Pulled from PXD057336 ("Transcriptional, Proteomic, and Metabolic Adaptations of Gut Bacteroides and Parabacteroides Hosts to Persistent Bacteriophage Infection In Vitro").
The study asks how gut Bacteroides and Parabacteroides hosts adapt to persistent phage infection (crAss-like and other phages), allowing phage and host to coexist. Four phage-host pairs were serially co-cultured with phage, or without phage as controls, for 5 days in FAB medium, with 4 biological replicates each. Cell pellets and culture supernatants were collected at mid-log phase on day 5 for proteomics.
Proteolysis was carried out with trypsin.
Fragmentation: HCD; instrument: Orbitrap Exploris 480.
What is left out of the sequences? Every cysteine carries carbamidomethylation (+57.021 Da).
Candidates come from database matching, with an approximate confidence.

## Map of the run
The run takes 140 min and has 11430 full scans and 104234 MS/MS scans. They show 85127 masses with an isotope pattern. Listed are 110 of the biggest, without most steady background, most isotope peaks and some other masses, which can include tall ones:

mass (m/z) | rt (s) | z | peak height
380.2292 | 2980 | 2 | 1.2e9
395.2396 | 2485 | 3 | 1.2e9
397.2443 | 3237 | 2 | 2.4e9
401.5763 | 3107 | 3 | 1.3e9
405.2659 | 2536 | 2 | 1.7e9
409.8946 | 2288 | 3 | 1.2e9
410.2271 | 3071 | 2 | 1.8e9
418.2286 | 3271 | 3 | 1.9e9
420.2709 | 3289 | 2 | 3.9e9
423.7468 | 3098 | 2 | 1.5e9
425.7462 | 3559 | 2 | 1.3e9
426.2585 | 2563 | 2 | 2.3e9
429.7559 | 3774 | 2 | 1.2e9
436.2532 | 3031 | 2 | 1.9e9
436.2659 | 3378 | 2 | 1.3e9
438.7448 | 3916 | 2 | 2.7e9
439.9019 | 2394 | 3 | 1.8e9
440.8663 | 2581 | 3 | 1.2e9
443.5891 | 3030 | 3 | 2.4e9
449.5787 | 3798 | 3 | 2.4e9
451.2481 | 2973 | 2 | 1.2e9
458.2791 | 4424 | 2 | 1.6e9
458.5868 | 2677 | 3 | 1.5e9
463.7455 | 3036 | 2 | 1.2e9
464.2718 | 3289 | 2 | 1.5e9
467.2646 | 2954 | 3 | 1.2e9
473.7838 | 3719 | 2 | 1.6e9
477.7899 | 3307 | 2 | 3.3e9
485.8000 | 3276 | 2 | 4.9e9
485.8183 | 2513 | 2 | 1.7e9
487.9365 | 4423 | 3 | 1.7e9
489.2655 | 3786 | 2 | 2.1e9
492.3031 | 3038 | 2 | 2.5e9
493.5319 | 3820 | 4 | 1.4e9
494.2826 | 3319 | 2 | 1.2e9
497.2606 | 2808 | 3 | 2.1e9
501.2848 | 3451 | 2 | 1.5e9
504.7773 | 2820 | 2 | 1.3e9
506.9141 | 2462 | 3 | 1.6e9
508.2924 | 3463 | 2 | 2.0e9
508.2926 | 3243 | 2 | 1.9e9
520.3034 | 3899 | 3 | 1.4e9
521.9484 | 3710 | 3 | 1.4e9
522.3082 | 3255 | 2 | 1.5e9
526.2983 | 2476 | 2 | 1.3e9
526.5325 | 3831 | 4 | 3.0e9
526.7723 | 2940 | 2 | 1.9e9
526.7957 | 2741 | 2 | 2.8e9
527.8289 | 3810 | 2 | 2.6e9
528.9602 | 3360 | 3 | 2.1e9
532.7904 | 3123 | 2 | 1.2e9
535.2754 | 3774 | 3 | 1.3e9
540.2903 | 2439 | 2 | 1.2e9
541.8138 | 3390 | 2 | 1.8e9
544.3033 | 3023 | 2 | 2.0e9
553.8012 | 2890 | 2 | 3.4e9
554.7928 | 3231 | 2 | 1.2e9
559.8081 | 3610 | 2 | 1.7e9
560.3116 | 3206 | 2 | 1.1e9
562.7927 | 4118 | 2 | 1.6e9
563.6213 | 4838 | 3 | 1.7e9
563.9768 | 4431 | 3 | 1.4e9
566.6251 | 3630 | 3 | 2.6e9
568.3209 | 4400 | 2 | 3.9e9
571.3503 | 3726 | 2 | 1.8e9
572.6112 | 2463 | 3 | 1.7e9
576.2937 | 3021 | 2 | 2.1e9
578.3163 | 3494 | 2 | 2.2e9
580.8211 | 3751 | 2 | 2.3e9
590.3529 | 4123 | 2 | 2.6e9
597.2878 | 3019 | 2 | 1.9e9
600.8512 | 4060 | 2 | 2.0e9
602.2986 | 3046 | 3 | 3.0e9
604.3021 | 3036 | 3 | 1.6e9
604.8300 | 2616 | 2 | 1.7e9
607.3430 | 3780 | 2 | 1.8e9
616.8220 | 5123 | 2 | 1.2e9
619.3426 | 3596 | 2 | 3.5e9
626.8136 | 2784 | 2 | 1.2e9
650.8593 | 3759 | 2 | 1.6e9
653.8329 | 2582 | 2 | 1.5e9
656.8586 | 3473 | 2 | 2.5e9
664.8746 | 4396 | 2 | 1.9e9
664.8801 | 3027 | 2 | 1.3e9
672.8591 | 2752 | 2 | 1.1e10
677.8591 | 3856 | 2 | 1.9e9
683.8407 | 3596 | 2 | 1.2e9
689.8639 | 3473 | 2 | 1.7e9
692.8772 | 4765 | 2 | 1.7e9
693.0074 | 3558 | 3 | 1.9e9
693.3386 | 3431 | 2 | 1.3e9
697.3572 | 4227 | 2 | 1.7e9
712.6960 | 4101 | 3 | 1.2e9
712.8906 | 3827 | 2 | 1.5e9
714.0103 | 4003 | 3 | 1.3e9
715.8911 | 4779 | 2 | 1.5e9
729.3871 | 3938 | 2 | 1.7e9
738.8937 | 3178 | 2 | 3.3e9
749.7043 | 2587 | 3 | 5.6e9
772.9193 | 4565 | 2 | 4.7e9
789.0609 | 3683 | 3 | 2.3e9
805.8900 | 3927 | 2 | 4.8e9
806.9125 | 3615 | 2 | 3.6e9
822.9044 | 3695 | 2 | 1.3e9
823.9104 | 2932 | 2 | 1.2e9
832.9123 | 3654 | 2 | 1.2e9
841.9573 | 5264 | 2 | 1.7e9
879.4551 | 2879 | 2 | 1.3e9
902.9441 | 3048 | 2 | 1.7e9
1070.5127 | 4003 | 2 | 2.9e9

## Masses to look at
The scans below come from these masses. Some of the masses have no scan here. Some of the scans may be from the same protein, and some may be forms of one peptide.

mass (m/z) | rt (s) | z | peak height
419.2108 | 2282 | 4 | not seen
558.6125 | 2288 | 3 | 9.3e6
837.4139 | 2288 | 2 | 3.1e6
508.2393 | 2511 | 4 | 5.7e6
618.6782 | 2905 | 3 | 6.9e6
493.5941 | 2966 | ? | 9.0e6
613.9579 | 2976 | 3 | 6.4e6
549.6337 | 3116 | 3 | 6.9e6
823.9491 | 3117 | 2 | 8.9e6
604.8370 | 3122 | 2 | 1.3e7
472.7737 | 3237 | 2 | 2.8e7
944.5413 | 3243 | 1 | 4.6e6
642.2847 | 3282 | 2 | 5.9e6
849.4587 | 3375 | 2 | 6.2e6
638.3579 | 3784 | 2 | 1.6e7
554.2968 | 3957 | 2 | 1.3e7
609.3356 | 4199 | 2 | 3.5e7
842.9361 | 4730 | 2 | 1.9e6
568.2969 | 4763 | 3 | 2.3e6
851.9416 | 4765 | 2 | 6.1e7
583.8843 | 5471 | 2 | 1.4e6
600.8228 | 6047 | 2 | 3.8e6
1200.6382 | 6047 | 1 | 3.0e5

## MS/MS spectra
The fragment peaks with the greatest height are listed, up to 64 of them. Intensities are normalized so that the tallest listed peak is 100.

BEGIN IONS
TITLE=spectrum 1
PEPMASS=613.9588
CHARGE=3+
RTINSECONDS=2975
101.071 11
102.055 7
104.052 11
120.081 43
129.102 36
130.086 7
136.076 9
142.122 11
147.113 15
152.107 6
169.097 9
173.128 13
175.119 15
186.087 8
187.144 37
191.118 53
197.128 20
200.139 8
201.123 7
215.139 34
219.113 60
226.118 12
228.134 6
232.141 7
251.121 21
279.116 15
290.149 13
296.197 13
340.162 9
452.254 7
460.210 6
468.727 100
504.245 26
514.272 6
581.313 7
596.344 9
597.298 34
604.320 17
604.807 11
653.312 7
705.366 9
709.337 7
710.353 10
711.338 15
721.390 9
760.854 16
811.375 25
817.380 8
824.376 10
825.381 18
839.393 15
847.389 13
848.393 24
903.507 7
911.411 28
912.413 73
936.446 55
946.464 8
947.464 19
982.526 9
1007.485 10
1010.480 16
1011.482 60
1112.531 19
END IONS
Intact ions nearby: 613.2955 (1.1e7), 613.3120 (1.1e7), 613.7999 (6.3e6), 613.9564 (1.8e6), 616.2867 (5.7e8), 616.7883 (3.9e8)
Peptide matches: {"AFTSQDDQEIKECIR": "highly likely, 90%"}
Source protein: Glycoside hydrolase family 125 protein (BILFYP9_03874, A0A6N2WVS5, Bacteroides intestinalis)
Marked peaks:
| m/z | ion |
|---|---|
| 101.071 | immonium Q |
| 102.055 | immonium E |
| 120.081 | immonium F |
| 175.119 | y1 |
| 191.118 | a2 |
| 219.113 | b2 |
| 653.312 | y10^2 |
| 705.366 | y5 |
| 760.854 | y12^2 |
| 811.375 | y13^2 |
| 824.376 | b14-18^2 |

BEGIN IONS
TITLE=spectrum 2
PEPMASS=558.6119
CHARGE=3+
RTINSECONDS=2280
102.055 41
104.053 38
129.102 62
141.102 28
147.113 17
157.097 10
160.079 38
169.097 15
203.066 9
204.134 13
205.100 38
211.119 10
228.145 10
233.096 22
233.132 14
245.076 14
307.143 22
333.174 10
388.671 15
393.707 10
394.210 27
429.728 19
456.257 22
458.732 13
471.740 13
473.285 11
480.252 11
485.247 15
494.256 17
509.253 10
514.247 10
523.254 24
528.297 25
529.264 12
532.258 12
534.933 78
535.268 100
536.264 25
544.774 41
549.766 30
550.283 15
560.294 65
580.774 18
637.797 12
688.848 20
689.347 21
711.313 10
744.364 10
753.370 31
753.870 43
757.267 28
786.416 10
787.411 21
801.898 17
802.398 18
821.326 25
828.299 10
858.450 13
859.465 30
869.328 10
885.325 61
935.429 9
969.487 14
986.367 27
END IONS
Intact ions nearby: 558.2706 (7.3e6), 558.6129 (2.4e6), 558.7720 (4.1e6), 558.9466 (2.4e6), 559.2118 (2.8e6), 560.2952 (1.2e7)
Peptide matches: {"APEDVVKEETKDEGK": "almost certain, 99%"}
Source protein: S41 family peptidase (DW712_10860, A0A414LBA6, Bacteroides intestinalis)
Marked peaks:
| m/z | ion |
|---|---|
| 102.055 | immonium E |
| 129.102 | y1-18 |
| 141.102 | a2 |
| 147.113 | y1 |
| 169.097 | b2 |
| 204.134 | y2 |
| 333.174 | y3 |
| 534.933 | y14^3 |
| 535.268 | y14^3+i |
| 549.766 | b10^2 |
| 688.848 | y12^2 |
| 689.347 | y12^2+i |
| 744.364 | y13-18^2 |
| 753.370 | y13^2 |
| 753.870 | y13^2+i |
| 801.898 | y14^2 |
| 802.398 | y14^2+i |
| 935.429 | y8 |
Likely also present: MTGAGM[+15.9949]MDCK (2+), giving b2 233.096, y2 307.143, y6 757.267, y7 828.299, y8 885.325, y9 986.367

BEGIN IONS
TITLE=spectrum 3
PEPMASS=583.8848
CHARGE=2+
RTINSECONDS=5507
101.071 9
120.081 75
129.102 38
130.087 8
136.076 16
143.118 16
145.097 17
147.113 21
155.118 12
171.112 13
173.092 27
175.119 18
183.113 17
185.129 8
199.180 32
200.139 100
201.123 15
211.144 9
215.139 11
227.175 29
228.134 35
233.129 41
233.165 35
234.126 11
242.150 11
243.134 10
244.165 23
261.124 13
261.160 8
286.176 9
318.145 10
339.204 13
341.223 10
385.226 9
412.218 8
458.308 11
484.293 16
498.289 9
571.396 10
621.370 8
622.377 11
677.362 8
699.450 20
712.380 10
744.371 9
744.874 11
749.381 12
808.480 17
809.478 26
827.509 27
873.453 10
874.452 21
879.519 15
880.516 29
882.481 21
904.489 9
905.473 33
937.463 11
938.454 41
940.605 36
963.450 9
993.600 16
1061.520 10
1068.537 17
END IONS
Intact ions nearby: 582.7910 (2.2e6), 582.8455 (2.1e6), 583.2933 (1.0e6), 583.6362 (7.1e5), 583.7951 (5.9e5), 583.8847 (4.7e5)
Peptide matches: {"ILLQQLGIIR": "almost certain, 99%"}
Source protein: Tetratricopeptide repeat protein (BILFYP9_03337, A0A6N2WLN6, Bacteroides intestinalis)
Marked peaks:
| m/z | ion |
|---|---|
| 101.071 | immonium Q |
| 175.119 | y1 |
| 199.180 | a2 |
| 227.175 | b2 |
| 458.308 | y4 |
| 571.396 | y5 |
| 699.450 | y6 |
| 827.509 | y7 |

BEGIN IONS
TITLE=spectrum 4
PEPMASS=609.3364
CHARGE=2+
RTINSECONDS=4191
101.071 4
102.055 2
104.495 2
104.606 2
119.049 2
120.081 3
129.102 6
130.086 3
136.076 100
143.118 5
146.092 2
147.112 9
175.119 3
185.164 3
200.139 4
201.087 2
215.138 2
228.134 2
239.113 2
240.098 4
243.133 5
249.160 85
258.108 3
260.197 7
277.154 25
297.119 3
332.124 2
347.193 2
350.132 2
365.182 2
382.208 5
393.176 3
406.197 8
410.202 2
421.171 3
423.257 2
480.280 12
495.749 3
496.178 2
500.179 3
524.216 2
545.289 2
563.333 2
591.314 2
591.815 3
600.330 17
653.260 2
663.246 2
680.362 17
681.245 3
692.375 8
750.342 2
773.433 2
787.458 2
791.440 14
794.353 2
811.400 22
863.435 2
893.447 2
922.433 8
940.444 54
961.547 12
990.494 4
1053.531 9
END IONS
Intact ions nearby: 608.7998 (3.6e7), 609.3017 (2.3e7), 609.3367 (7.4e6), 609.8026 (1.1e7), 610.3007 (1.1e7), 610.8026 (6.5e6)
Peptide matches: {"QQGIVEQFIR": "highly likely, 90%"}
Source protein: S41 family peptidase (DW712_10860, A0A414LBA6, Bacteroides intestinalis)
Marked peaks:
| m/z | ion |
|---|---|
| 101.071 | a1 |
| 102.055 | immonium E |
| 120.081 | immonium F |
| 175.119 | y1 |
| 239.113 | b2-18 |
| 240.098 | b2-17 |
| 297.119 | b3-17 |
| 410.202 | b4-17 |
| 563.333 | y4 |
| 600.330 | p-18^2 |
| 692.375 | y5 |
| 773.433 | y6-18 |
| 791.440 | y6 |
| 961.547 | y8 |
Likely also present: YLEMAEGYIK (2+), giving y1 147.112, y2 260.197, b2 277.154, b3 406.197, y4 480.280, y6 680.362, y7 811.400, y8 940.444, y9 1053.531

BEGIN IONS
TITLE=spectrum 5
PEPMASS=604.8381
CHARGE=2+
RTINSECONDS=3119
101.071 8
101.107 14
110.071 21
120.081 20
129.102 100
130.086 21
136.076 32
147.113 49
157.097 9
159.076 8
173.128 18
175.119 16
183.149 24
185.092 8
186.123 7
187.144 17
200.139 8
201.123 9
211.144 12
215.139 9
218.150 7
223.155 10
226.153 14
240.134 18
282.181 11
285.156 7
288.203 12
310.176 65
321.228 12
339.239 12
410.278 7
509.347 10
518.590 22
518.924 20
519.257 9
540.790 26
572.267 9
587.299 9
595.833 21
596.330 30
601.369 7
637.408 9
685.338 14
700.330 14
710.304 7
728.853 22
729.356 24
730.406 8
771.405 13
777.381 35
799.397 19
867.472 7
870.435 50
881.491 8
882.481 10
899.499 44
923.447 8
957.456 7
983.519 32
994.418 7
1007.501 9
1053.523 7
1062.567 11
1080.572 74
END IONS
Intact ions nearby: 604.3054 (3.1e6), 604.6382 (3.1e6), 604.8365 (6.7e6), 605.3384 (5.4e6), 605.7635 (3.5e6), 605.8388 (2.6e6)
Peptide matches: {"KPIAVQFDYK": "almost certain, 99%"}
Source protein: Glycoside hydrolase xylanase (DWZ32_21765, A0AB37M716, Bacteroides intestinalis)
Marked peaks:
| m/z | ion |
|---|---|
| 101.071 | immonium Q |
| 101.107 | a1 |
| 120.081 | immonium F |
| 129.102 | y1-18 |
| 130.086 | y1-17 |
| 136.076 | immonium Y |
| 147.113 | y1 |
| 183.149 | PI-28 internal |
| 211.144 | PI internal |
| 226.153 | b2 |
| 282.181 | PIA internal |
| 310.176 | y2 |
| 321.228 | b3-18 |
| 339.239 | b3 |
| 410.278 | b4 |
| 509.347 | b5 |
| 540.790 | y9^2 |
| 572.267 | y4 |
| 595.833 | p-18^2 |
| 596.330 | p-18^2+i |
| 637.408 | b6 |
| 700.330 | y5 |
| 799.397 | y6 |
| 870.435 | y7 |
| 881.491 | b8-18 |
| 899.499 | b8 |
| 983.519 | y8 |
| 1062.567 | b9 |
| 1080.572 | y9 |

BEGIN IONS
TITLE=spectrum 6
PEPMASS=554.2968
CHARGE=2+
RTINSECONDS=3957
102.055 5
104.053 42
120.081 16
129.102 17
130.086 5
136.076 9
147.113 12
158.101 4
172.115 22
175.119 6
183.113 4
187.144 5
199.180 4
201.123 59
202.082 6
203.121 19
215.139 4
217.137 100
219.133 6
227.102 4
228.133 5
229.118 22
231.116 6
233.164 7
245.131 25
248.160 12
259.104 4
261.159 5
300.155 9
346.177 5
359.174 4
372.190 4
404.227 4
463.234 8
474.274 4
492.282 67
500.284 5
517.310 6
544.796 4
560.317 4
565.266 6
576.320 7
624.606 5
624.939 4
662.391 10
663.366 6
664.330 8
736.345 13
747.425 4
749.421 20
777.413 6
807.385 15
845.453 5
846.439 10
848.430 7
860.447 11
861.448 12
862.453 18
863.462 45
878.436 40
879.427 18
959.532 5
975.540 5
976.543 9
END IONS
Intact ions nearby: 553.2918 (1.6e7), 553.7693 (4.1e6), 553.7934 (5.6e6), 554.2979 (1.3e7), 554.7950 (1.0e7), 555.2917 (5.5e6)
Peptide matches: {"MLNSGIPFTK": "almost certain, 99%"}
Source protein: Glycoside hydrolase xylanase (DWZ32_21765, A0AB37M716, Bacteroides intestinalis)
Marked peaks:
| m/z | ion |
|---|---|
| 104.053 | immonium M |
| 120.081 | immonium F |
| 129.102 | y1-18 |
| 130.086 | y1-17 |
| 147.113 | y1 |
| 202.082 | NS internal |
| 217.137 | a2 |
| 228.133 | LN internal |
| 245.131 | b2 |
| 248.160 | y2 |
| 259.104 | NSG internal |
| 346.177 | PFT internal |
| 359.174 | b3 |
| 372.190 | LNSG internal |
| 474.274 | y4-18 |
| 492.282 | y4 |
| 662.391 | y6 |
| 749.421 | y7 |
| 845.453 | y8-18 |
| 846.439 | y8-17 |
| 863.462 | y8 |
| 959.532 | y9-17 |
| 976.543 | y9 |
Likely also present: DIAACLGQMK (2+), giving b2 229.118, b3 300.155, y4 463.234, y5 576.320, y6 736.345, y7 807.385

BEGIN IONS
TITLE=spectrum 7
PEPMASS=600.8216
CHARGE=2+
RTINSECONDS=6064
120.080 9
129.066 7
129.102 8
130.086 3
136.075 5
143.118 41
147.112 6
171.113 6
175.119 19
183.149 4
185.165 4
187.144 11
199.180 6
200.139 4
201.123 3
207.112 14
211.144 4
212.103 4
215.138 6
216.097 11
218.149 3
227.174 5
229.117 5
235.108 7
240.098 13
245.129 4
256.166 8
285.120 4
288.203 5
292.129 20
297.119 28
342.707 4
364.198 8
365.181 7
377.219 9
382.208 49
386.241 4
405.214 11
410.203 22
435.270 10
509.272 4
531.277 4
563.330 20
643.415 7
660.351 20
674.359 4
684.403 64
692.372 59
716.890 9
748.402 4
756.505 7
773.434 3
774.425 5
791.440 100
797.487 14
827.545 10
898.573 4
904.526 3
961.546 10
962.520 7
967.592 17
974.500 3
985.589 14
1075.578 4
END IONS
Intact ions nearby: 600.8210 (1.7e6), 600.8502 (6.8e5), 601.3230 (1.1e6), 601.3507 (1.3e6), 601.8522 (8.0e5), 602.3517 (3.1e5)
Relative to scan 4, the neutral mass is about 17.03 Da lighter. The peaks in common include that scan's y1, y4, y5, y6 and y8.
Peptide matches: {"[-17.0265]-QQGIVEQFIR": "almost certain, 99%"}
Source protein: S41 family peptidase (DW712_10860, A0A414LBA6, Bacteroides intestinalis)
Marked peaks:
| m/z | ion |
|---|---|
| 120.080 | immonium F |
| 175.119 | y1 |
| 212.103 | a2 |
| 240.098 | b2 |
| 288.203 | y2 |
| 297.119 | b3 |
| 382.208 | a4 |
| 410.203 | b4 |
| 435.270 | y3 |
| 509.272 | b5 |
| 563.330 | y4 |
| 674.359 | y5-18 |
| 692.372 | y5 |
| 773.434 | y6-18 |
| 791.440 | y6 |
| 904.526 | y7 |
| 961.546 | y8 |
Likely also present: SFGLIPEIIGR (2+), giving b2 235.108, b3 292.129, b4 405.214, y6 684.403, y7 797.487, y9 967.592

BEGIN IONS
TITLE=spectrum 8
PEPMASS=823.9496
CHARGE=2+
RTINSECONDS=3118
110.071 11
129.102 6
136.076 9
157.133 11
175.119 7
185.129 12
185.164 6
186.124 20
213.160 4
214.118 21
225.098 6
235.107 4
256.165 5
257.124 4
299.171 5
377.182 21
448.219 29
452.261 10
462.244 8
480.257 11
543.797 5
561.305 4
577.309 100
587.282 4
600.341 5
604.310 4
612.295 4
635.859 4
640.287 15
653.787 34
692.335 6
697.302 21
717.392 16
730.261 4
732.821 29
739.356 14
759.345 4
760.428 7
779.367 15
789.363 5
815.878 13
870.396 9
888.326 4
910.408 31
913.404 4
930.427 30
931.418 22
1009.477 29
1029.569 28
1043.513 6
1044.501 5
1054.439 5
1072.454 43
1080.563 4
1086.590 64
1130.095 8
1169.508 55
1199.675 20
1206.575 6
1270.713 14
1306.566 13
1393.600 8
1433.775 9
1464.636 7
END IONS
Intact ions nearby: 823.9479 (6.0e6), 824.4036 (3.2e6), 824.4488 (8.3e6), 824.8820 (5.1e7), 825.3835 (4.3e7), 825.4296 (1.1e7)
Peptide matches: {"NVYAIGPTATIRENK": "highly likely, 90%"}
Source protein: Glycoside hydrolase xylanase (DWZ32_21765, A0AB37M716, Bacteroides intestinalis)
Marked peaks:
| m/z | ion |
|---|---|
| 129.102 | y1-18 |
| 136.076 | immonium Y |
| 186.124 | a2 |
| 214.118 | b2 |
| 377.182 | b3 |
| 448.219 | b4 |
| 543.797 | y10^2 |
| 561.305 | b5 |
| 600.341 | y11^2 |
| 635.859 | y12^2 |
| 717.392 | y13^2 |
| 760.428 | y6 |
| 1029.569 | y9 |
| 1086.590 | y10 |
| 1199.675 | y11 |
| 1270.713 | y12 |
| 1433.775 | y13 |
Likely also present: AIASHCVMSDPASFR (2+), giving y1 175.119, b2 185.129, b3 256.165, b5 480.257, y5 577.309, b6 640.287, y6 692.335, b7 739.356, y7 779.367, b8 870.396, y8 910.408, y9 1009.477, b10 1072.454, b11 1169.508, y11 1306.566, y12 1393.600, y13 1464.636

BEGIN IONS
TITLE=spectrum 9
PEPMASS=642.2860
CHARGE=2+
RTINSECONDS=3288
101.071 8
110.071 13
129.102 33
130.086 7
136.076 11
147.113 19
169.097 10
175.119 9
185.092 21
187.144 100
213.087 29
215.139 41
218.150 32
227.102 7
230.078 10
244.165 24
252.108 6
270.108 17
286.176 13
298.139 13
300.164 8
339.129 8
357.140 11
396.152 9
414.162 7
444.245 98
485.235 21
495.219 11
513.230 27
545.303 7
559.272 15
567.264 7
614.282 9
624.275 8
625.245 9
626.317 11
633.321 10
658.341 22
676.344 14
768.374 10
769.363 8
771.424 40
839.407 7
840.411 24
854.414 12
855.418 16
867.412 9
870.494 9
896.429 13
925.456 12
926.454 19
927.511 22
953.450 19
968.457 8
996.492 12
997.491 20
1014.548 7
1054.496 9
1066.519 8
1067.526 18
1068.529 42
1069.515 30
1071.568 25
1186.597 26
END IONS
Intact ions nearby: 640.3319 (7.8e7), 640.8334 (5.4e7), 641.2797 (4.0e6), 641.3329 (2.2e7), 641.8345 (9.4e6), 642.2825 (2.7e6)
Peptide matches: {"DNTGGYMEAAVR": "highly likely, 90%"}
Source protein: S41 family peptidase (DW712_10860, A0A414LBA6, Bacteroides intestinalis)
Marked peaks:
| m/z | ion |
|---|---|
| 136.076 | immonium Y |
| 175.119 | y1 |
| 230.078 | b2 |
| 545.303 | y5 |
| 676.344 | y6 |
| 839.407 | y7 |
| 896.429 | y8 |
| 953.450 | y9 |
| 1054.496 | y10 |

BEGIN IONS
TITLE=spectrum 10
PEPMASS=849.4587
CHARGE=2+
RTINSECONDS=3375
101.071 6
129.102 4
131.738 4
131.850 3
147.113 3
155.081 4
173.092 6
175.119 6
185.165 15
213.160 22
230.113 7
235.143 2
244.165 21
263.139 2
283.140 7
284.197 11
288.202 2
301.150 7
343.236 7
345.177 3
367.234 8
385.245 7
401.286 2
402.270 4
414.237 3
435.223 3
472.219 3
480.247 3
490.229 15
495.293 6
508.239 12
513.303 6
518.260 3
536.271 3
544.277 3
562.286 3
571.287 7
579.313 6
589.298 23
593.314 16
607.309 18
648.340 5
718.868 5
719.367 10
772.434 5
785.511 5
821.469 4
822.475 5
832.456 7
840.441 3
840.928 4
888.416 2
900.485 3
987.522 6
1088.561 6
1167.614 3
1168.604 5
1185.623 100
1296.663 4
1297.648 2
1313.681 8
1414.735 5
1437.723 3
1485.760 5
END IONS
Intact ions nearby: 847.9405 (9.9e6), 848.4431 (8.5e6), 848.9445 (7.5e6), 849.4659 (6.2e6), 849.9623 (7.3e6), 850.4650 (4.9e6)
Peptide matches: {"LVATQPTSQNQELLR": "almost certain, 99%"}
Source protein: Tetratricopeptide repeat protein (BILFYP9_03337, A0A6N2WLN6, Bacteroides intestinalis)
Marked peaks:
| m/z | ion |
|---|---|
| 101.071 | immonium Q |
| 155.081 | AT-18 internal |
| 173.092 | AT internal |
| 175.119 | y1 |
| 185.165 | a2 |
| 213.160 | b2 |
| 230.113 | TQ internal |
| 283.140 | ATQ-18 internal |
| 284.197 | b3 |
| 288.202 | y2 |
| 301.150 | ATQ internal |
| 367.234 | b4-18 |
| 385.245 | b4 |
| 401.286 | y3 |
| 495.293 | b5-18 |
| 513.303 | b5 |
| 536.271 | y9-17^2 |
| 593.314 | y10^2 |
| 648.340 | y11-18^2 |
| 772.434 | y6 |
| 900.485 | y7 |
| 987.522 | y8 |
| 1088.561 | y9 |
| 1167.614 | y10-18 |
| 1168.604 | b11 |
| 1185.623 | y10 |
| 1296.663 | y11-17 |
| 1297.648 | b12 |
| 1313.681 | y11 |
| 1414.735 | y12 |
| 1485.760 | y13 |

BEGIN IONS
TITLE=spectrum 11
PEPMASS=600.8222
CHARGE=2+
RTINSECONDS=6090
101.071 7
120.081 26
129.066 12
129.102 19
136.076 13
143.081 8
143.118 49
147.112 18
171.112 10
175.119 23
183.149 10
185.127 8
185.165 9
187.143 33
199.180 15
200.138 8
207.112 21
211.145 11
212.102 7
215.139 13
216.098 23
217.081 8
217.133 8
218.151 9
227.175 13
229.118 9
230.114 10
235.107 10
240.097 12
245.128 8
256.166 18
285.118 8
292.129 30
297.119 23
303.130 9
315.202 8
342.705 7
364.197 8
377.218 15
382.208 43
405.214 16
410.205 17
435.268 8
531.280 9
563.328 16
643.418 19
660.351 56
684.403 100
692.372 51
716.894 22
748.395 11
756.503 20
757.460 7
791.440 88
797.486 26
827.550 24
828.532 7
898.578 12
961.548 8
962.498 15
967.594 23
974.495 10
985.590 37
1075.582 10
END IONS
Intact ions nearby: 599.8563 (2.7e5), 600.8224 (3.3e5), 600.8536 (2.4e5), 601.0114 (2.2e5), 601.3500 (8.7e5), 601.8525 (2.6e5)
Same precursor as scan 7 and at about the same time. Shared peaks include that scan's b3, b4, y1, y3, y4, y5, y6 and y8.
Peptide matches: {"[-17.0265]-QQGIVEQFIR": "almost certain, 99%"}
Source protein: S41 family peptidase (DW712_10860, A0A414LBA6, Bacteroides intestinalis)
Marked peaks:
| m/z | ion |
|---|---|
| 101.071 | immonium Q |
| 120.081 | immonium F |
| 175.119 | y1 |
| 212.102 | a2 |
| 240.097 | b2 |
| 297.119 | b3 |
| 382.208 | a4 |
| 410.205 | b4 |
| 435.268 | y3 |
| 563.328 | y4 |
| 692.372 | y5 |
| 791.440 | y6 |
| 961.548 | y8 |
Likely also present: SFGLIPEIIGR (2+), giving b2 235.107, b3 292.129, b4 405.214, y6 684.403, y7 797.486, y9 967.594

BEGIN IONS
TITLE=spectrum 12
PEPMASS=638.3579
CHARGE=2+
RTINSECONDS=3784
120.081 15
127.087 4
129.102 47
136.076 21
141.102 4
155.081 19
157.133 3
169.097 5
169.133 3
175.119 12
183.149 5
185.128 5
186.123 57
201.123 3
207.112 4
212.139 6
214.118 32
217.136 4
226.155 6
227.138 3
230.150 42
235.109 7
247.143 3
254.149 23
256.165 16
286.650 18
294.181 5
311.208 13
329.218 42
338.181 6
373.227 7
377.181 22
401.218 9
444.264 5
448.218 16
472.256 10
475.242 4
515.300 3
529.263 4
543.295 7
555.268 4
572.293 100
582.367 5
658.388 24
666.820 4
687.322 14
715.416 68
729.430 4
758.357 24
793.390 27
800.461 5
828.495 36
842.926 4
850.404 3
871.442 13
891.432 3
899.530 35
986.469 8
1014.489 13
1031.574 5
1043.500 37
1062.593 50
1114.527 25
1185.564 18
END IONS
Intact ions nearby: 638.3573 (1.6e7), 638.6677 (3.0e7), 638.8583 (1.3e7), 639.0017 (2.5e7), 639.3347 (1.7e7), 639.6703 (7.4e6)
Relative to scan 8, this peptide measures about 371.18 Da lighter. Shared peaks include scan 8's b2, b3 and b4. Moved by the same mass: scan 8's y9 to 658.388 (y6 here), y10 to 715.416 (y7 here), y11 to 828.495 (y8 here), y12 to 899.530 (y9 here), y13 to 1062.593 (y10 here).
Peptide matches: {"NVYAIGPTATIR": "almost certain, 99%"}
Source protein: Glycoside hydrolase xylanase (DWZ32_21765, A0AB37M716, Bacteroides intestinalis)
Marked peaks:
| m/z | ion |
|---|---|
| 136.076 | immonium Y |
| 175.119 | y1 |
| 186.123 | a2 |
| 214.118 | b2 |
| 377.181 | b3 |
| 448.218 | b4 |
| 543.295 | b5-18 |
| 658.388 | y6 |
| 715.416 | y7 |
| 828.495 | y8 |
| 899.530 | y9 |
| 1062.593 | y10 |
Likely also present: TKVPGVFAAGDIADPHYR (3+), giving b2 230.150, b3 329.218, y2 338.181, y3 475.242, y4 572.293, y5 687.322, b7 729.430, y6 758.357, b8 800.461, y7 871.442, y8 986.469, y10 1114.527, y11 1185.564

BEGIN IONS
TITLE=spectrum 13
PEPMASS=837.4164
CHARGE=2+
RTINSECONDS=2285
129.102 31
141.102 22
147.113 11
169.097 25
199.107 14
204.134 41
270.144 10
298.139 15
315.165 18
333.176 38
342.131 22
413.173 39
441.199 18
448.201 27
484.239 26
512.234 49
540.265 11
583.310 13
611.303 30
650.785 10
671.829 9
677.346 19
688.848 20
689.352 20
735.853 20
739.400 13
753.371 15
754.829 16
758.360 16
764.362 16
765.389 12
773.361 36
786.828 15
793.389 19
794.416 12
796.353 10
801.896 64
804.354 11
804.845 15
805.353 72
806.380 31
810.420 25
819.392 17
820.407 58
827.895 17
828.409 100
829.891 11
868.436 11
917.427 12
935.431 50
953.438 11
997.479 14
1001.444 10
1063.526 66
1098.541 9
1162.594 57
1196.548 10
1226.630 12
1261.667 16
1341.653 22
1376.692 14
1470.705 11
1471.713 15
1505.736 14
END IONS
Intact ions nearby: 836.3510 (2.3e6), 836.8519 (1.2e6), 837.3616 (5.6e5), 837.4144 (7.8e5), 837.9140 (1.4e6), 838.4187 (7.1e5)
The same neutral mass as scan 2, at another charge and at about the same time. Recurring here: scan 2's b2, y1, y2, y3, y8, y12^2, y13^2 and y14^2.
Peptide matches: {"APEDVVKEETKDEGK": "almost certain, 99%"}
Source protein: S41 family peptidase (DW712_10860, A0A414LBA6, Bacteroides intestinalis)
Marked peaks:
| m/z | ion |
|---|---|
| 129.102 | y1-18 |
| 141.102 | a2 |
| 147.113 | y1 |
| 169.097 | b2 |
| 204.134 | y2 |
| 270.144 | a3 |
| 298.139 | b3 |
| 315.165 | y3-18 |
| 333.176 | y3 |
| 342.131 | PED internal |
| 441.199 | PEDV internal |
| 448.201 | y4 |
| 484.239 | a5 |
| 512.234 | b5 |
| 540.265 | PEDVV internal |
| 583.310 | a6 |
| 611.303 | b6 |
| 677.346 | y6 |
| 688.848 | y12^2 |
| 689.352 | y12^2+i |
| 735.853 | b13^2 |
| 739.400 | b7 |
| 753.371 | y13^2 |
| 764.362 | b14^2 |
| 793.389 | y14-17^2 |
| 801.896 | y14^2 |
| 806.380 | y7 |
| 828.409 | p-18^2 |
| 868.436 | b8 |
| 917.427 | y8-18 |
| 935.431 | y8 |
| 997.479 | b9 |
| 1063.526 | y9 |
| 1098.541 | b10 |
| 1162.594 | y10 |
| 1226.630 | b11 |
| 1261.667 | y11 |
| 1341.653 | b12 |
| 1376.692 | y12 |
| 1470.705 | b13 |
| 1471.713 | b13+i |
| 1505.736 | y13 |

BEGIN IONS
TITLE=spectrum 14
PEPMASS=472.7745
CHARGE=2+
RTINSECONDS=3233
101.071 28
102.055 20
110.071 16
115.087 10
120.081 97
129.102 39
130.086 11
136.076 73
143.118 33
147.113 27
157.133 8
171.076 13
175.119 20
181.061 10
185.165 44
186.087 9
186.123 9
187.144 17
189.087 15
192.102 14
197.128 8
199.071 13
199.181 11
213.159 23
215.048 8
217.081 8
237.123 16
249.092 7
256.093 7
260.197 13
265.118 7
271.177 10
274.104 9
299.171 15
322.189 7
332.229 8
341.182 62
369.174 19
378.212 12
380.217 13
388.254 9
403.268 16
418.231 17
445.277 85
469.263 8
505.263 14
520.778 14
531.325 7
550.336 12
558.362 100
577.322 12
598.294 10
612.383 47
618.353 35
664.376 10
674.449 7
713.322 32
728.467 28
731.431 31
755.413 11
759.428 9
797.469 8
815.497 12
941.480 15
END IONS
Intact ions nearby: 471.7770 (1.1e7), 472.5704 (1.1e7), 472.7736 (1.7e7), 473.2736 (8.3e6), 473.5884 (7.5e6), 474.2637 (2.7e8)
Peptide matches: {"ESGIIGGALK": "almost certain, 99%"}
Source protein: Glycoside hydrolase xylanase (DWZ32_21765, A0AB37M716, Bacteroides intestinalis)
Marked peaks:
| m/z | ion |
|---|---|
| 102.055 | a1 |
| 129.102 | y1-18 |
| 130.086 | y1-17 |
| 147.113 | y1 |
| 186.087 | GGA internal |
| 189.087 | a2 |
| 199.071 | b2-18 |
| 217.081 | b2 |
| 256.093 | b3-18 |
| 260.197 | y2 |
| 274.104 | b3 |
| 299.171 | IGGA internal |
| 369.174 | b4-18 |
| 388.254 | y4 |
| 445.277 | y5 |
| 558.362 | y6 |
| 728.467 | y8 |
| 815.497 | y9 |
Likely also present: YTLVDAHSATALR (3+), giving y1 175.119, b2 265.118, y5 531.325, y6 618.353, y7 755.413, y9 941.480

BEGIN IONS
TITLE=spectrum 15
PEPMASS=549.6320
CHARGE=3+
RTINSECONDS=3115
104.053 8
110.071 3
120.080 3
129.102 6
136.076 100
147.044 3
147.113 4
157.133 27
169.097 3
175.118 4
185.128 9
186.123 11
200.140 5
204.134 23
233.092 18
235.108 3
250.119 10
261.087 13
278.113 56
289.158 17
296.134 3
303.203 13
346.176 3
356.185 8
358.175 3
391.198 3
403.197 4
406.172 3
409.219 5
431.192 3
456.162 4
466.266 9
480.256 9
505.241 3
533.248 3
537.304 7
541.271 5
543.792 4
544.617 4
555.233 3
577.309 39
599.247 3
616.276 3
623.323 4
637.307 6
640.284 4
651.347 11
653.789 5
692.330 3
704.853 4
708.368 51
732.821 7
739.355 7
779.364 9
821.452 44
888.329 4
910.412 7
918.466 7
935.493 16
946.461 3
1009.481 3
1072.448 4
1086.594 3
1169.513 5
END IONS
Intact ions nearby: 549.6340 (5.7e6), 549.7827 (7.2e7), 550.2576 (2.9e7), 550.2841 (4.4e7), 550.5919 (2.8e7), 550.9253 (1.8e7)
Peptide matches: {"NVYAIGPTATIRENK": "about even, 40%", "NYVAIGPTATIRENK": "less likely, 20%", "something else": "about even, 40%"}
Source protein: Glycoside hydrolase xylanase (DWZ32_21765, A0AB37M716, Bacteroides intestinalis), if the peptide is right
Marked peaks (first sequence):
| m/z | ion |
|---|---|
| 129.102 | y1-18 |
| 136.076 | immonium Y |
| 147.113 | y1 |
| 186.123 | a2 |
| 431.192 | b4-17 |
| 543.792 | y10^2 |
| 1086.594 | y10 |
Likely also present: AIASHCVMSDPASFR (3+), giving y1 175.118, b2 185.128, y3 409.219, b5 480.256, y5 577.309, b6 640.284, b7 739.355, y7 779.364, y8 910.412, y9 1009.481, b10 1072.448, b11 1169.513

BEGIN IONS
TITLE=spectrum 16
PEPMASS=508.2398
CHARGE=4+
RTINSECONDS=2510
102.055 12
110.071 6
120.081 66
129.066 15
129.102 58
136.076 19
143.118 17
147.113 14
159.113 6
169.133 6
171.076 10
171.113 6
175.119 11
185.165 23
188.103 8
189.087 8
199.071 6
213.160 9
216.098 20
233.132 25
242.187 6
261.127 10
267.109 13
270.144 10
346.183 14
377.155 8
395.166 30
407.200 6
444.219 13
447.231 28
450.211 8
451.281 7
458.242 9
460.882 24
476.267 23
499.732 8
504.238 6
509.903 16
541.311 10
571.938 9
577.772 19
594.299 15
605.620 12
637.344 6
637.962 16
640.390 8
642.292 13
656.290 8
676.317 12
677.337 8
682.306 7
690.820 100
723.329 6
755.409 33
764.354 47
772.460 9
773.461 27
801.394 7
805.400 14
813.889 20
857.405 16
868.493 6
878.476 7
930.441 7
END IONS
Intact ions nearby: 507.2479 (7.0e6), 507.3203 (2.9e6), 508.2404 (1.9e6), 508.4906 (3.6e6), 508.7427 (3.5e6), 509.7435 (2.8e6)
Peptide matches: {"TNTSVFPEKRDEGYCAR": "almost certain, 99%"}
Source protein: Glycoside hydrolase xylanase (DWZ32_21765, A0AB37M716, Bacteroides intestinalis)
Marked peaks:
| m/z | ion |
|---|---|
| 102.055 | immonium E |
| 120.081 | immonium F |
| 136.076 | immonium Y |
| 171.076 | TS-18 internal |
| 175.119 | y1 |
| 188.103 | a2 |
| 189.087 | TS internal |
| 199.071 | b2-17 |
| 216.098 | b2 |
| 460.882 | y11^3 |
| 509.903 | y12^3 |
| 571.938 | y14^3 |
| 577.772 | y9^2 |
| 605.620 | y15^3 |
| 642.292 | y10^2 |
| 682.306 | y11-17^2 |
| 690.820 | y11^2 |
| 764.354 | y12^2 |
| 813.889 | y13^2 |
| 857.405 | y14^2 |

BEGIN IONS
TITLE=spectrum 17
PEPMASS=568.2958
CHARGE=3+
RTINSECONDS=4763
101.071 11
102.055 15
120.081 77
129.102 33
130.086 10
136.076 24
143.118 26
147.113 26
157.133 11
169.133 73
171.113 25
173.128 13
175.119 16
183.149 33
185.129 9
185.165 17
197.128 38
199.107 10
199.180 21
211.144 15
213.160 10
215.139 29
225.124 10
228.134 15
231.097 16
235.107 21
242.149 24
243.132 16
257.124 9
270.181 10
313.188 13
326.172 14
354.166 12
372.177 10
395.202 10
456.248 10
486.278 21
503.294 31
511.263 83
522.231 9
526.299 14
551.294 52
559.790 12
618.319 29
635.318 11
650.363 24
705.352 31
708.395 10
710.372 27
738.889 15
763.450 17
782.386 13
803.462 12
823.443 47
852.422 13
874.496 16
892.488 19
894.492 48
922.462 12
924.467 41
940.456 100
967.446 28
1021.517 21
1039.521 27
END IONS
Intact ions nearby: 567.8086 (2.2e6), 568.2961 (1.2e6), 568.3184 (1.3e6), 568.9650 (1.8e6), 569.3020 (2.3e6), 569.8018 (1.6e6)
Peptide matches: {"GLVQQPIDFSDGSAIR": "almost certain, 99%"}
Source protein: S41 family peptidase (DW712_10860, A0A414LBA6, Bacteroides intestinalis)
Marked peaks:
| m/z | ion |
|---|---|
| 101.071 | immonium Q |
| 120.081 | immonium F |
| 143.118 | a2 |
| 171.113 | b2 |
| 175.119 | y1 |
| 270.181 | b3 |
| 326.172 | PID internal |
| 503.294 | y5 |
| 526.299 | b5 |
| 618.319 | y6 |
| 705.352 | y7 |
| 852.422 | y8 |
| 967.446 | y9 |

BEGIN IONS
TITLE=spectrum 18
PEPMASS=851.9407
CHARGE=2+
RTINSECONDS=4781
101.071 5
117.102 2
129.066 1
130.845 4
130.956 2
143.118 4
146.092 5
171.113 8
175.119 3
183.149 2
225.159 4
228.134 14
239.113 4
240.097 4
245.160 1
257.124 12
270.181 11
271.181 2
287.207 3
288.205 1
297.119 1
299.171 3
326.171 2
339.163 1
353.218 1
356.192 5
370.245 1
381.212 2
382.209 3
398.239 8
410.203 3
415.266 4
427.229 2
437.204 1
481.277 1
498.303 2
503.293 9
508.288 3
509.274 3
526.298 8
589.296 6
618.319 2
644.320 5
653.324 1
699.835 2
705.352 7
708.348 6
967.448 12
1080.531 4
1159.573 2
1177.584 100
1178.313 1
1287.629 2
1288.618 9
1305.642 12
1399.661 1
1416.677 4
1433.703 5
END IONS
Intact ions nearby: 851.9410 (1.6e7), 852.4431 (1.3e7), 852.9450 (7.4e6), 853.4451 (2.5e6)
The same neutral mass as scan 17, in a different charge state and at about the same time. The peaks in common include that scan's b2, b3, b5, y1, y5, y6, y7 and y9.
Peptide matches: {"GLVQQPIDFSDGSAIR": "almost certain, 99%"}
Source protein: S41 family peptidase (DW712_10860, A0A414LBA6, Bacteroides intestinalis)
Marked peaks:
| m/z | ion |
|---|---|
| 101.071 | immonium Q |
| 143.118 | a2 |
| 171.113 | b2 |
| 175.119 | y1 |
| 228.134 | VQ internal |
| 257.124 | QQ internal |
| 270.181 | b3 |
| 288.205 | y2 |
| 326.171 | PID internal |
| 356.192 | VQQ internal |
| 370.245 | a4 |
| 381.212 | b4-17 |
| 398.239 | b4 |
| 498.303 | a5 |
| 503.293 | y5 |
| 508.288 | b5-18 |
| 509.274 | b5-17 |
| 526.298 | b5 |
| 589.296 | y11^2 |
| 618.319 | y6 |
| 644.320 | y12-18^2 |
| 653.324 | y12^2 |
| 705.352 | y7 |
| 708.348 | y13-18^2 |
| 967.448 | y9 |
| 1080.531 | y10 |
| 1159.573 | y11-18 |
| 1177.584 | y11 |
| 1287.629 | y12-18 |
| 1288.618 | y12-17 |
| 1305.642 | y12 |
| 1416.677 | y13-17 |
| 1433.703 | y13 |

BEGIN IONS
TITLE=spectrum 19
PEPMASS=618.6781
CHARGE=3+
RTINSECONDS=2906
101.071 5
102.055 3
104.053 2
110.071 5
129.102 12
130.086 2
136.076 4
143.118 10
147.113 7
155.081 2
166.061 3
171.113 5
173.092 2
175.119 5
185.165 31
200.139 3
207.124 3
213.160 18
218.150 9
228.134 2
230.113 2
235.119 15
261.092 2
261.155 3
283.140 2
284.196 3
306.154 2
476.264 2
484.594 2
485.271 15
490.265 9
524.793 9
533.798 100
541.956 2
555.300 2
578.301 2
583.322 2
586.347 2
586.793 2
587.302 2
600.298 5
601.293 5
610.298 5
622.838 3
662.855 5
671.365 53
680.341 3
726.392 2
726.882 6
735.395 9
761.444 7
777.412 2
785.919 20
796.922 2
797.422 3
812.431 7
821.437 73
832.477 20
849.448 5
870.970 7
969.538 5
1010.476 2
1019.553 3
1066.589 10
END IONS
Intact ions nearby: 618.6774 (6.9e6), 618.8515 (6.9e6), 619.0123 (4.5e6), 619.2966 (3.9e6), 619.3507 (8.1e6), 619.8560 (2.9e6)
Compared with scan 10, the neutral mass is about 156.11 Da heavier. Recurring here: scan 10's b2, b3 and y1. Shifted by that mass, divided by the ion's charge: scan 10's y10^2 to 671.365 (y11^2 here).
Peptide matches: {"LVATQPTSQNQELLRR": "highly likely, 90%"}
Source protein: Tetratricopeptide repeat protein (BILFYP9_03337, A0A6N2WLN6, Bacteroides intestinalis)
Marked peaks:
| m/z | ion |
|---|---|
| 101.071 | immonium Q |
| 102.055 | immonium E |
| 155.081 | AT-18 internal |
| 173.092 | AT internal |
| 175.119 | y1 |
| 185.165 | a2 |
| 213.160 | b2 |
| 230.113 | TQ internal |
| 284.196 | b3 |
| 622.838 | y10^2 |
| 662.855 | y11-17^2 |
| 671.365 | y11^2 |
| 726.392 | y12-18^2 |
| 726.882 | y12-17^2 |
| 735.395 | y12^2 |
| 777.412 | y13-17^2 |
| 785.919 | y13^2 |
| 812.431 | y14-18^2 |
| 821.437 | y14^2 |
| 870.970 | y15^2 |
Likely also present: AVPHATLSIEAK (2+), giving y1 147.113, b2 171.113, y2 218.150, b5 476.264, y7 761.444, y8 832.477, y9 969.538, b10 1019.553, y10 1066.589

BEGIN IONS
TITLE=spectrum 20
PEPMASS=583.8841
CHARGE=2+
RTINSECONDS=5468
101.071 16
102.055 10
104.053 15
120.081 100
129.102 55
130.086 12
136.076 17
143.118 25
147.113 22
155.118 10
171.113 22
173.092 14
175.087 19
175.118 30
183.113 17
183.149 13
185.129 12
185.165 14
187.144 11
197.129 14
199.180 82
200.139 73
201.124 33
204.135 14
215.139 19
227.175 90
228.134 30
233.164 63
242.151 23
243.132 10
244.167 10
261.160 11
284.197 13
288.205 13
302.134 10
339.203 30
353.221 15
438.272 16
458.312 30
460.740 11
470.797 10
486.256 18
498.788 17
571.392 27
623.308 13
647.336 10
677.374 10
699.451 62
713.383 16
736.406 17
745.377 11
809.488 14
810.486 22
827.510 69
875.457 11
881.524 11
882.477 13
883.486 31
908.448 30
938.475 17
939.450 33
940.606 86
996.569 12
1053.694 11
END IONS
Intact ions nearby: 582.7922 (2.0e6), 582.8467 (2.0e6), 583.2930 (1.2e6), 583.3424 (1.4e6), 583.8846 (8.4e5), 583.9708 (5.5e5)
Same precursor as scan 3. Recurring here: that scan's b2, y1, y4, y5, y6 and y7.
Peptide matches: {"ILLQQLGIIR": "almost certain, 99%"}
Source protein: Tetratricopeptide repeat protein (BILFYP9_03337, A0A6N2WLN6, Bacteroides intestinalis)
Marked peaks:
| m/z | ion |
|---|---|
| 101.071 | immonium Q |
| 175.118 | y1 |
| 199.180 | a2 |
| 227.175 | b2 |
| 284.197 | LGI internal |
| 288.205 | y2 |
| 458.312 | y4 |
| 470.797 | y8^2 |
| 571.392 | y5 |
| 699.451 | y6 |
| 810.486 | y7-17 |
| 827.510 | y7 |
| 940.606 | y8 |
| 1053.694 | y9 |

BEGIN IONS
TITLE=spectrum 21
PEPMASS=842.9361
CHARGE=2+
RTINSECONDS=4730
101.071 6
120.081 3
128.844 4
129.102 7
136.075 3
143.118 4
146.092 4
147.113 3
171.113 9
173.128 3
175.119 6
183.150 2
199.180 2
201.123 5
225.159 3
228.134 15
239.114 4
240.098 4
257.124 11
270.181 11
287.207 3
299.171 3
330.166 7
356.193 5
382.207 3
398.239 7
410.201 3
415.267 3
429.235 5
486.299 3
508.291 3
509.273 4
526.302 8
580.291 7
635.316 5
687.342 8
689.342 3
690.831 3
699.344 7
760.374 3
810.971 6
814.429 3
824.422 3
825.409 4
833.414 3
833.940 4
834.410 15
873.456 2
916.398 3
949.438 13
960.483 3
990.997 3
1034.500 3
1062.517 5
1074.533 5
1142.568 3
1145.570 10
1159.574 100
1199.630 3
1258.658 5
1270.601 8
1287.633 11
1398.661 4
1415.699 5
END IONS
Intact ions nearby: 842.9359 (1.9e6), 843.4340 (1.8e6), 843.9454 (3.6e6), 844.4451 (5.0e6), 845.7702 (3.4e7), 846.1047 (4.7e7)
Peptide matches: {"GLVQQPIDFSD[-18.0106]GSAIR": "about even, 45%", "GLVQQPIDFS[-18.0106]DGSAIR": "less likely, 20%", "GLVQQPIDFSDGS[-18.0106]AIR": "less likely, 20%", "something else": "less likely, 15%"}
Source protein: S41 family peptidase (DW712_10860, A0A414LBA6, Bacteroides intestinalis)
Marked peaks (first sequence):
| m/z | ion |
|---|---|
| 101.071 | immonium Q |
| 120.081 | immonium F |
| 143.118 | a2 |
| 171.113 | b2 |
| 175.119 | y1 |
| 228.134 | VQ internal |
| 257.124 | QQ internal |
| 270.181 | b3 |
| 356.193 | VQQ internal |
| 398.239 | b4 |
| 508.291 | b5-18 |
| 509.273 | b5-17 |
| 526.302 | b5 |
| 580.291 | y11^2 |
| 635.316 | y12-18^2 |
| 687.342 | y7 |
| 699.344 | y13-18^2 |
| 814.429 | y15^2 |
| 834.410 | y8 |
| 949.438 | y9 |
| 1062.517 | y10 |
| 1159.574 | y11 |
| 1270.601 | y12-17 |
| 1287.633 | y12 |
| 1398.661 | y13-17 |
| 1415.699 | y13 |

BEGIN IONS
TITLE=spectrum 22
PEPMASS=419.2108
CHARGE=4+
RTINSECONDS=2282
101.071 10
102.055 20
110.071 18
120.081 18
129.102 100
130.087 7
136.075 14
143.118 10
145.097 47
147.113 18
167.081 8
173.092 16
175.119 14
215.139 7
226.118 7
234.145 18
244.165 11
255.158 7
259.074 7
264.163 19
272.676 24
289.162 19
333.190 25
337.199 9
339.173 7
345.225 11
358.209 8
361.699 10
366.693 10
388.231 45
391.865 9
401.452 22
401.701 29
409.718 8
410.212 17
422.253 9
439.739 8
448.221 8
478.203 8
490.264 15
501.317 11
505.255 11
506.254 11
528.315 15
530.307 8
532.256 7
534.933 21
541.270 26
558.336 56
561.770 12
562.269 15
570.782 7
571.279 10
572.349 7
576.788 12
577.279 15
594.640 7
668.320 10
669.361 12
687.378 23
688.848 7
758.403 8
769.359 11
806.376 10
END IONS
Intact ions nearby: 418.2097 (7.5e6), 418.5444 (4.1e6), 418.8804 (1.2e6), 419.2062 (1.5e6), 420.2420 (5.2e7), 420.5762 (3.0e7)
The same neutral mass as scan 2, at another charge and at about the same time. The peaks in common include scan 2's y1, y12^2 and y14^3.
Peptide matches: {"APEDVVKEETKDEGK": "highly likely, 90%"}
Source protein: S41 family peptidase (DW712_10860, A0A414LBA6, Bacteroides intestinalis)
Marked peaks:
| m/z | ion |
|---|---|
| 102.055 | immonium E |
| 129.102 | y1-18 |
| 130.087 | y1-17 |
| 147.113 | y1 |
| 339.173 | y6^2 |
| 401.452 | y14^4 |
| 401.701 | y14^4+i |
| 534.933 | y14^3 |
| 688.848 | y12^2 |
| 806.376 | y7 |

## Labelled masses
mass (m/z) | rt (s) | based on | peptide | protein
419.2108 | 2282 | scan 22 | APEDVVKEETKDEGK | S41 family peptidase (A0A414LBA6)
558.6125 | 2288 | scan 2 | APEDVVKEETKDEGK | S41 family peptidase (A0A414LBA6)
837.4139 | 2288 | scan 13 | APEDVVKEETKDEGK | S41 family peptidase (A0A414LBA6)
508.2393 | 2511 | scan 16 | TNTSVFPEKRDEGYCAR | Glycoside hydrolase xylanase (A0AB37M716)
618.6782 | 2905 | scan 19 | LVATQPTSQNQELLRR | Tetratricopeptide repeat protein (A0A6N2WLN6)
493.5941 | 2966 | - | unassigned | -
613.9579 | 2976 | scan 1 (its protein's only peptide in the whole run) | AFTSQDDQEIKECIR | Glycoside hydrolase family 125 protein (A0A6N2WVS5) (rests on one peptide)
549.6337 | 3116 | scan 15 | NVYAIGPTATIRENK (only a guess) | Glycoside hydrolase xylanase (A0AB37M716), if the peptide is right
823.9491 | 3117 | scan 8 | NVYAIGPTATIRENK | Glycoside hydrolase xylanase (A0AB37M716)
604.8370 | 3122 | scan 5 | KPIAVQFDYK | Glycoside hydrolase xylanase (A0AB37M716)
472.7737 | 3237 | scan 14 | ESGIIGGALK | Glycoside hydrolase xylanase (A0AB37M716)
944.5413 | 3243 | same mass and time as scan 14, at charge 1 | ESGIIGGALK | Glycoside hydrolase xylanase (A0AB37M716)
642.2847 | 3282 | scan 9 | DNTGGYMEAAVR | S41 family peptidase (A0A414LBA6)
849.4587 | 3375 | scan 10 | LVATQPTSQNQELLR | Tetratricopeptide repeat protein (A0A6N2WLN6)
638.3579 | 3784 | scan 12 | NVYAIGPTATIR | Glycoside hydrolase xylanase (A0AB37M716)
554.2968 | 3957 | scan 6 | MLNSGIPFTK | Glycoside hydrolase xylanase (A0AB37M716)
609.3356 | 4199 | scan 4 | QQGIVEQFIR | S41 family peptidase (A0A414LBA6)
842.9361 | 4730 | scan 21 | GLVQQPIDFSD[-18.0106]GSAIR (site uncertain) | S41 family peptidase (A0A414LBA6)
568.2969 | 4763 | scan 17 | GLVQQPIDFSDGSAIR | S41 family peptidase (A0A414LBA6)
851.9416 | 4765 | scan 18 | GLVQQPIDFSDGSAIR | S41 family peptidase (A0A414LBA6)
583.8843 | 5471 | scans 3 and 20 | ILLQQLGIIR | Tetratricopeptide repeat protein (A0A6N2WLN6)
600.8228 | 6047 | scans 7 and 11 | [-17.0265]-QQGIVEQFIR | S41 family peptidase (A0A414LBA6)
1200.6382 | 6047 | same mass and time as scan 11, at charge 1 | [-17.0265]-QQGIVEQFIR | S41 family peptidase (A0A414LBA6)

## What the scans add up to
- Scans 2, 4, 7, 9, 11, 13, 17, 18, 21 and 22: 4 peptides of S41 family peptidase (DW712_10860, A0A414LBA6, Bacteroides intestinalis). These scans cover residues 242-253, 327-342, 465-474 and 540-554 of its 580 residues.
- Scans 3, 10, 19 and 20: 3 peptides of Tetratricopeptide repeat protein (BILFYP9_03337, A0A6N2WLN6, Bacteroides intestinalis). These scans cover residues 428-453 of its 553 residues.
- Scans 5, 6, 8, 12, 14 and 16: 6 peptides of Glycoside hydrolase xylanase (DWZ32_21765, A0AB37M716, Bacteroides intestinalis). These scans cover residues 50-74, 99-115 and 157-176 of its 326 residues. Scan 15 may belong here too.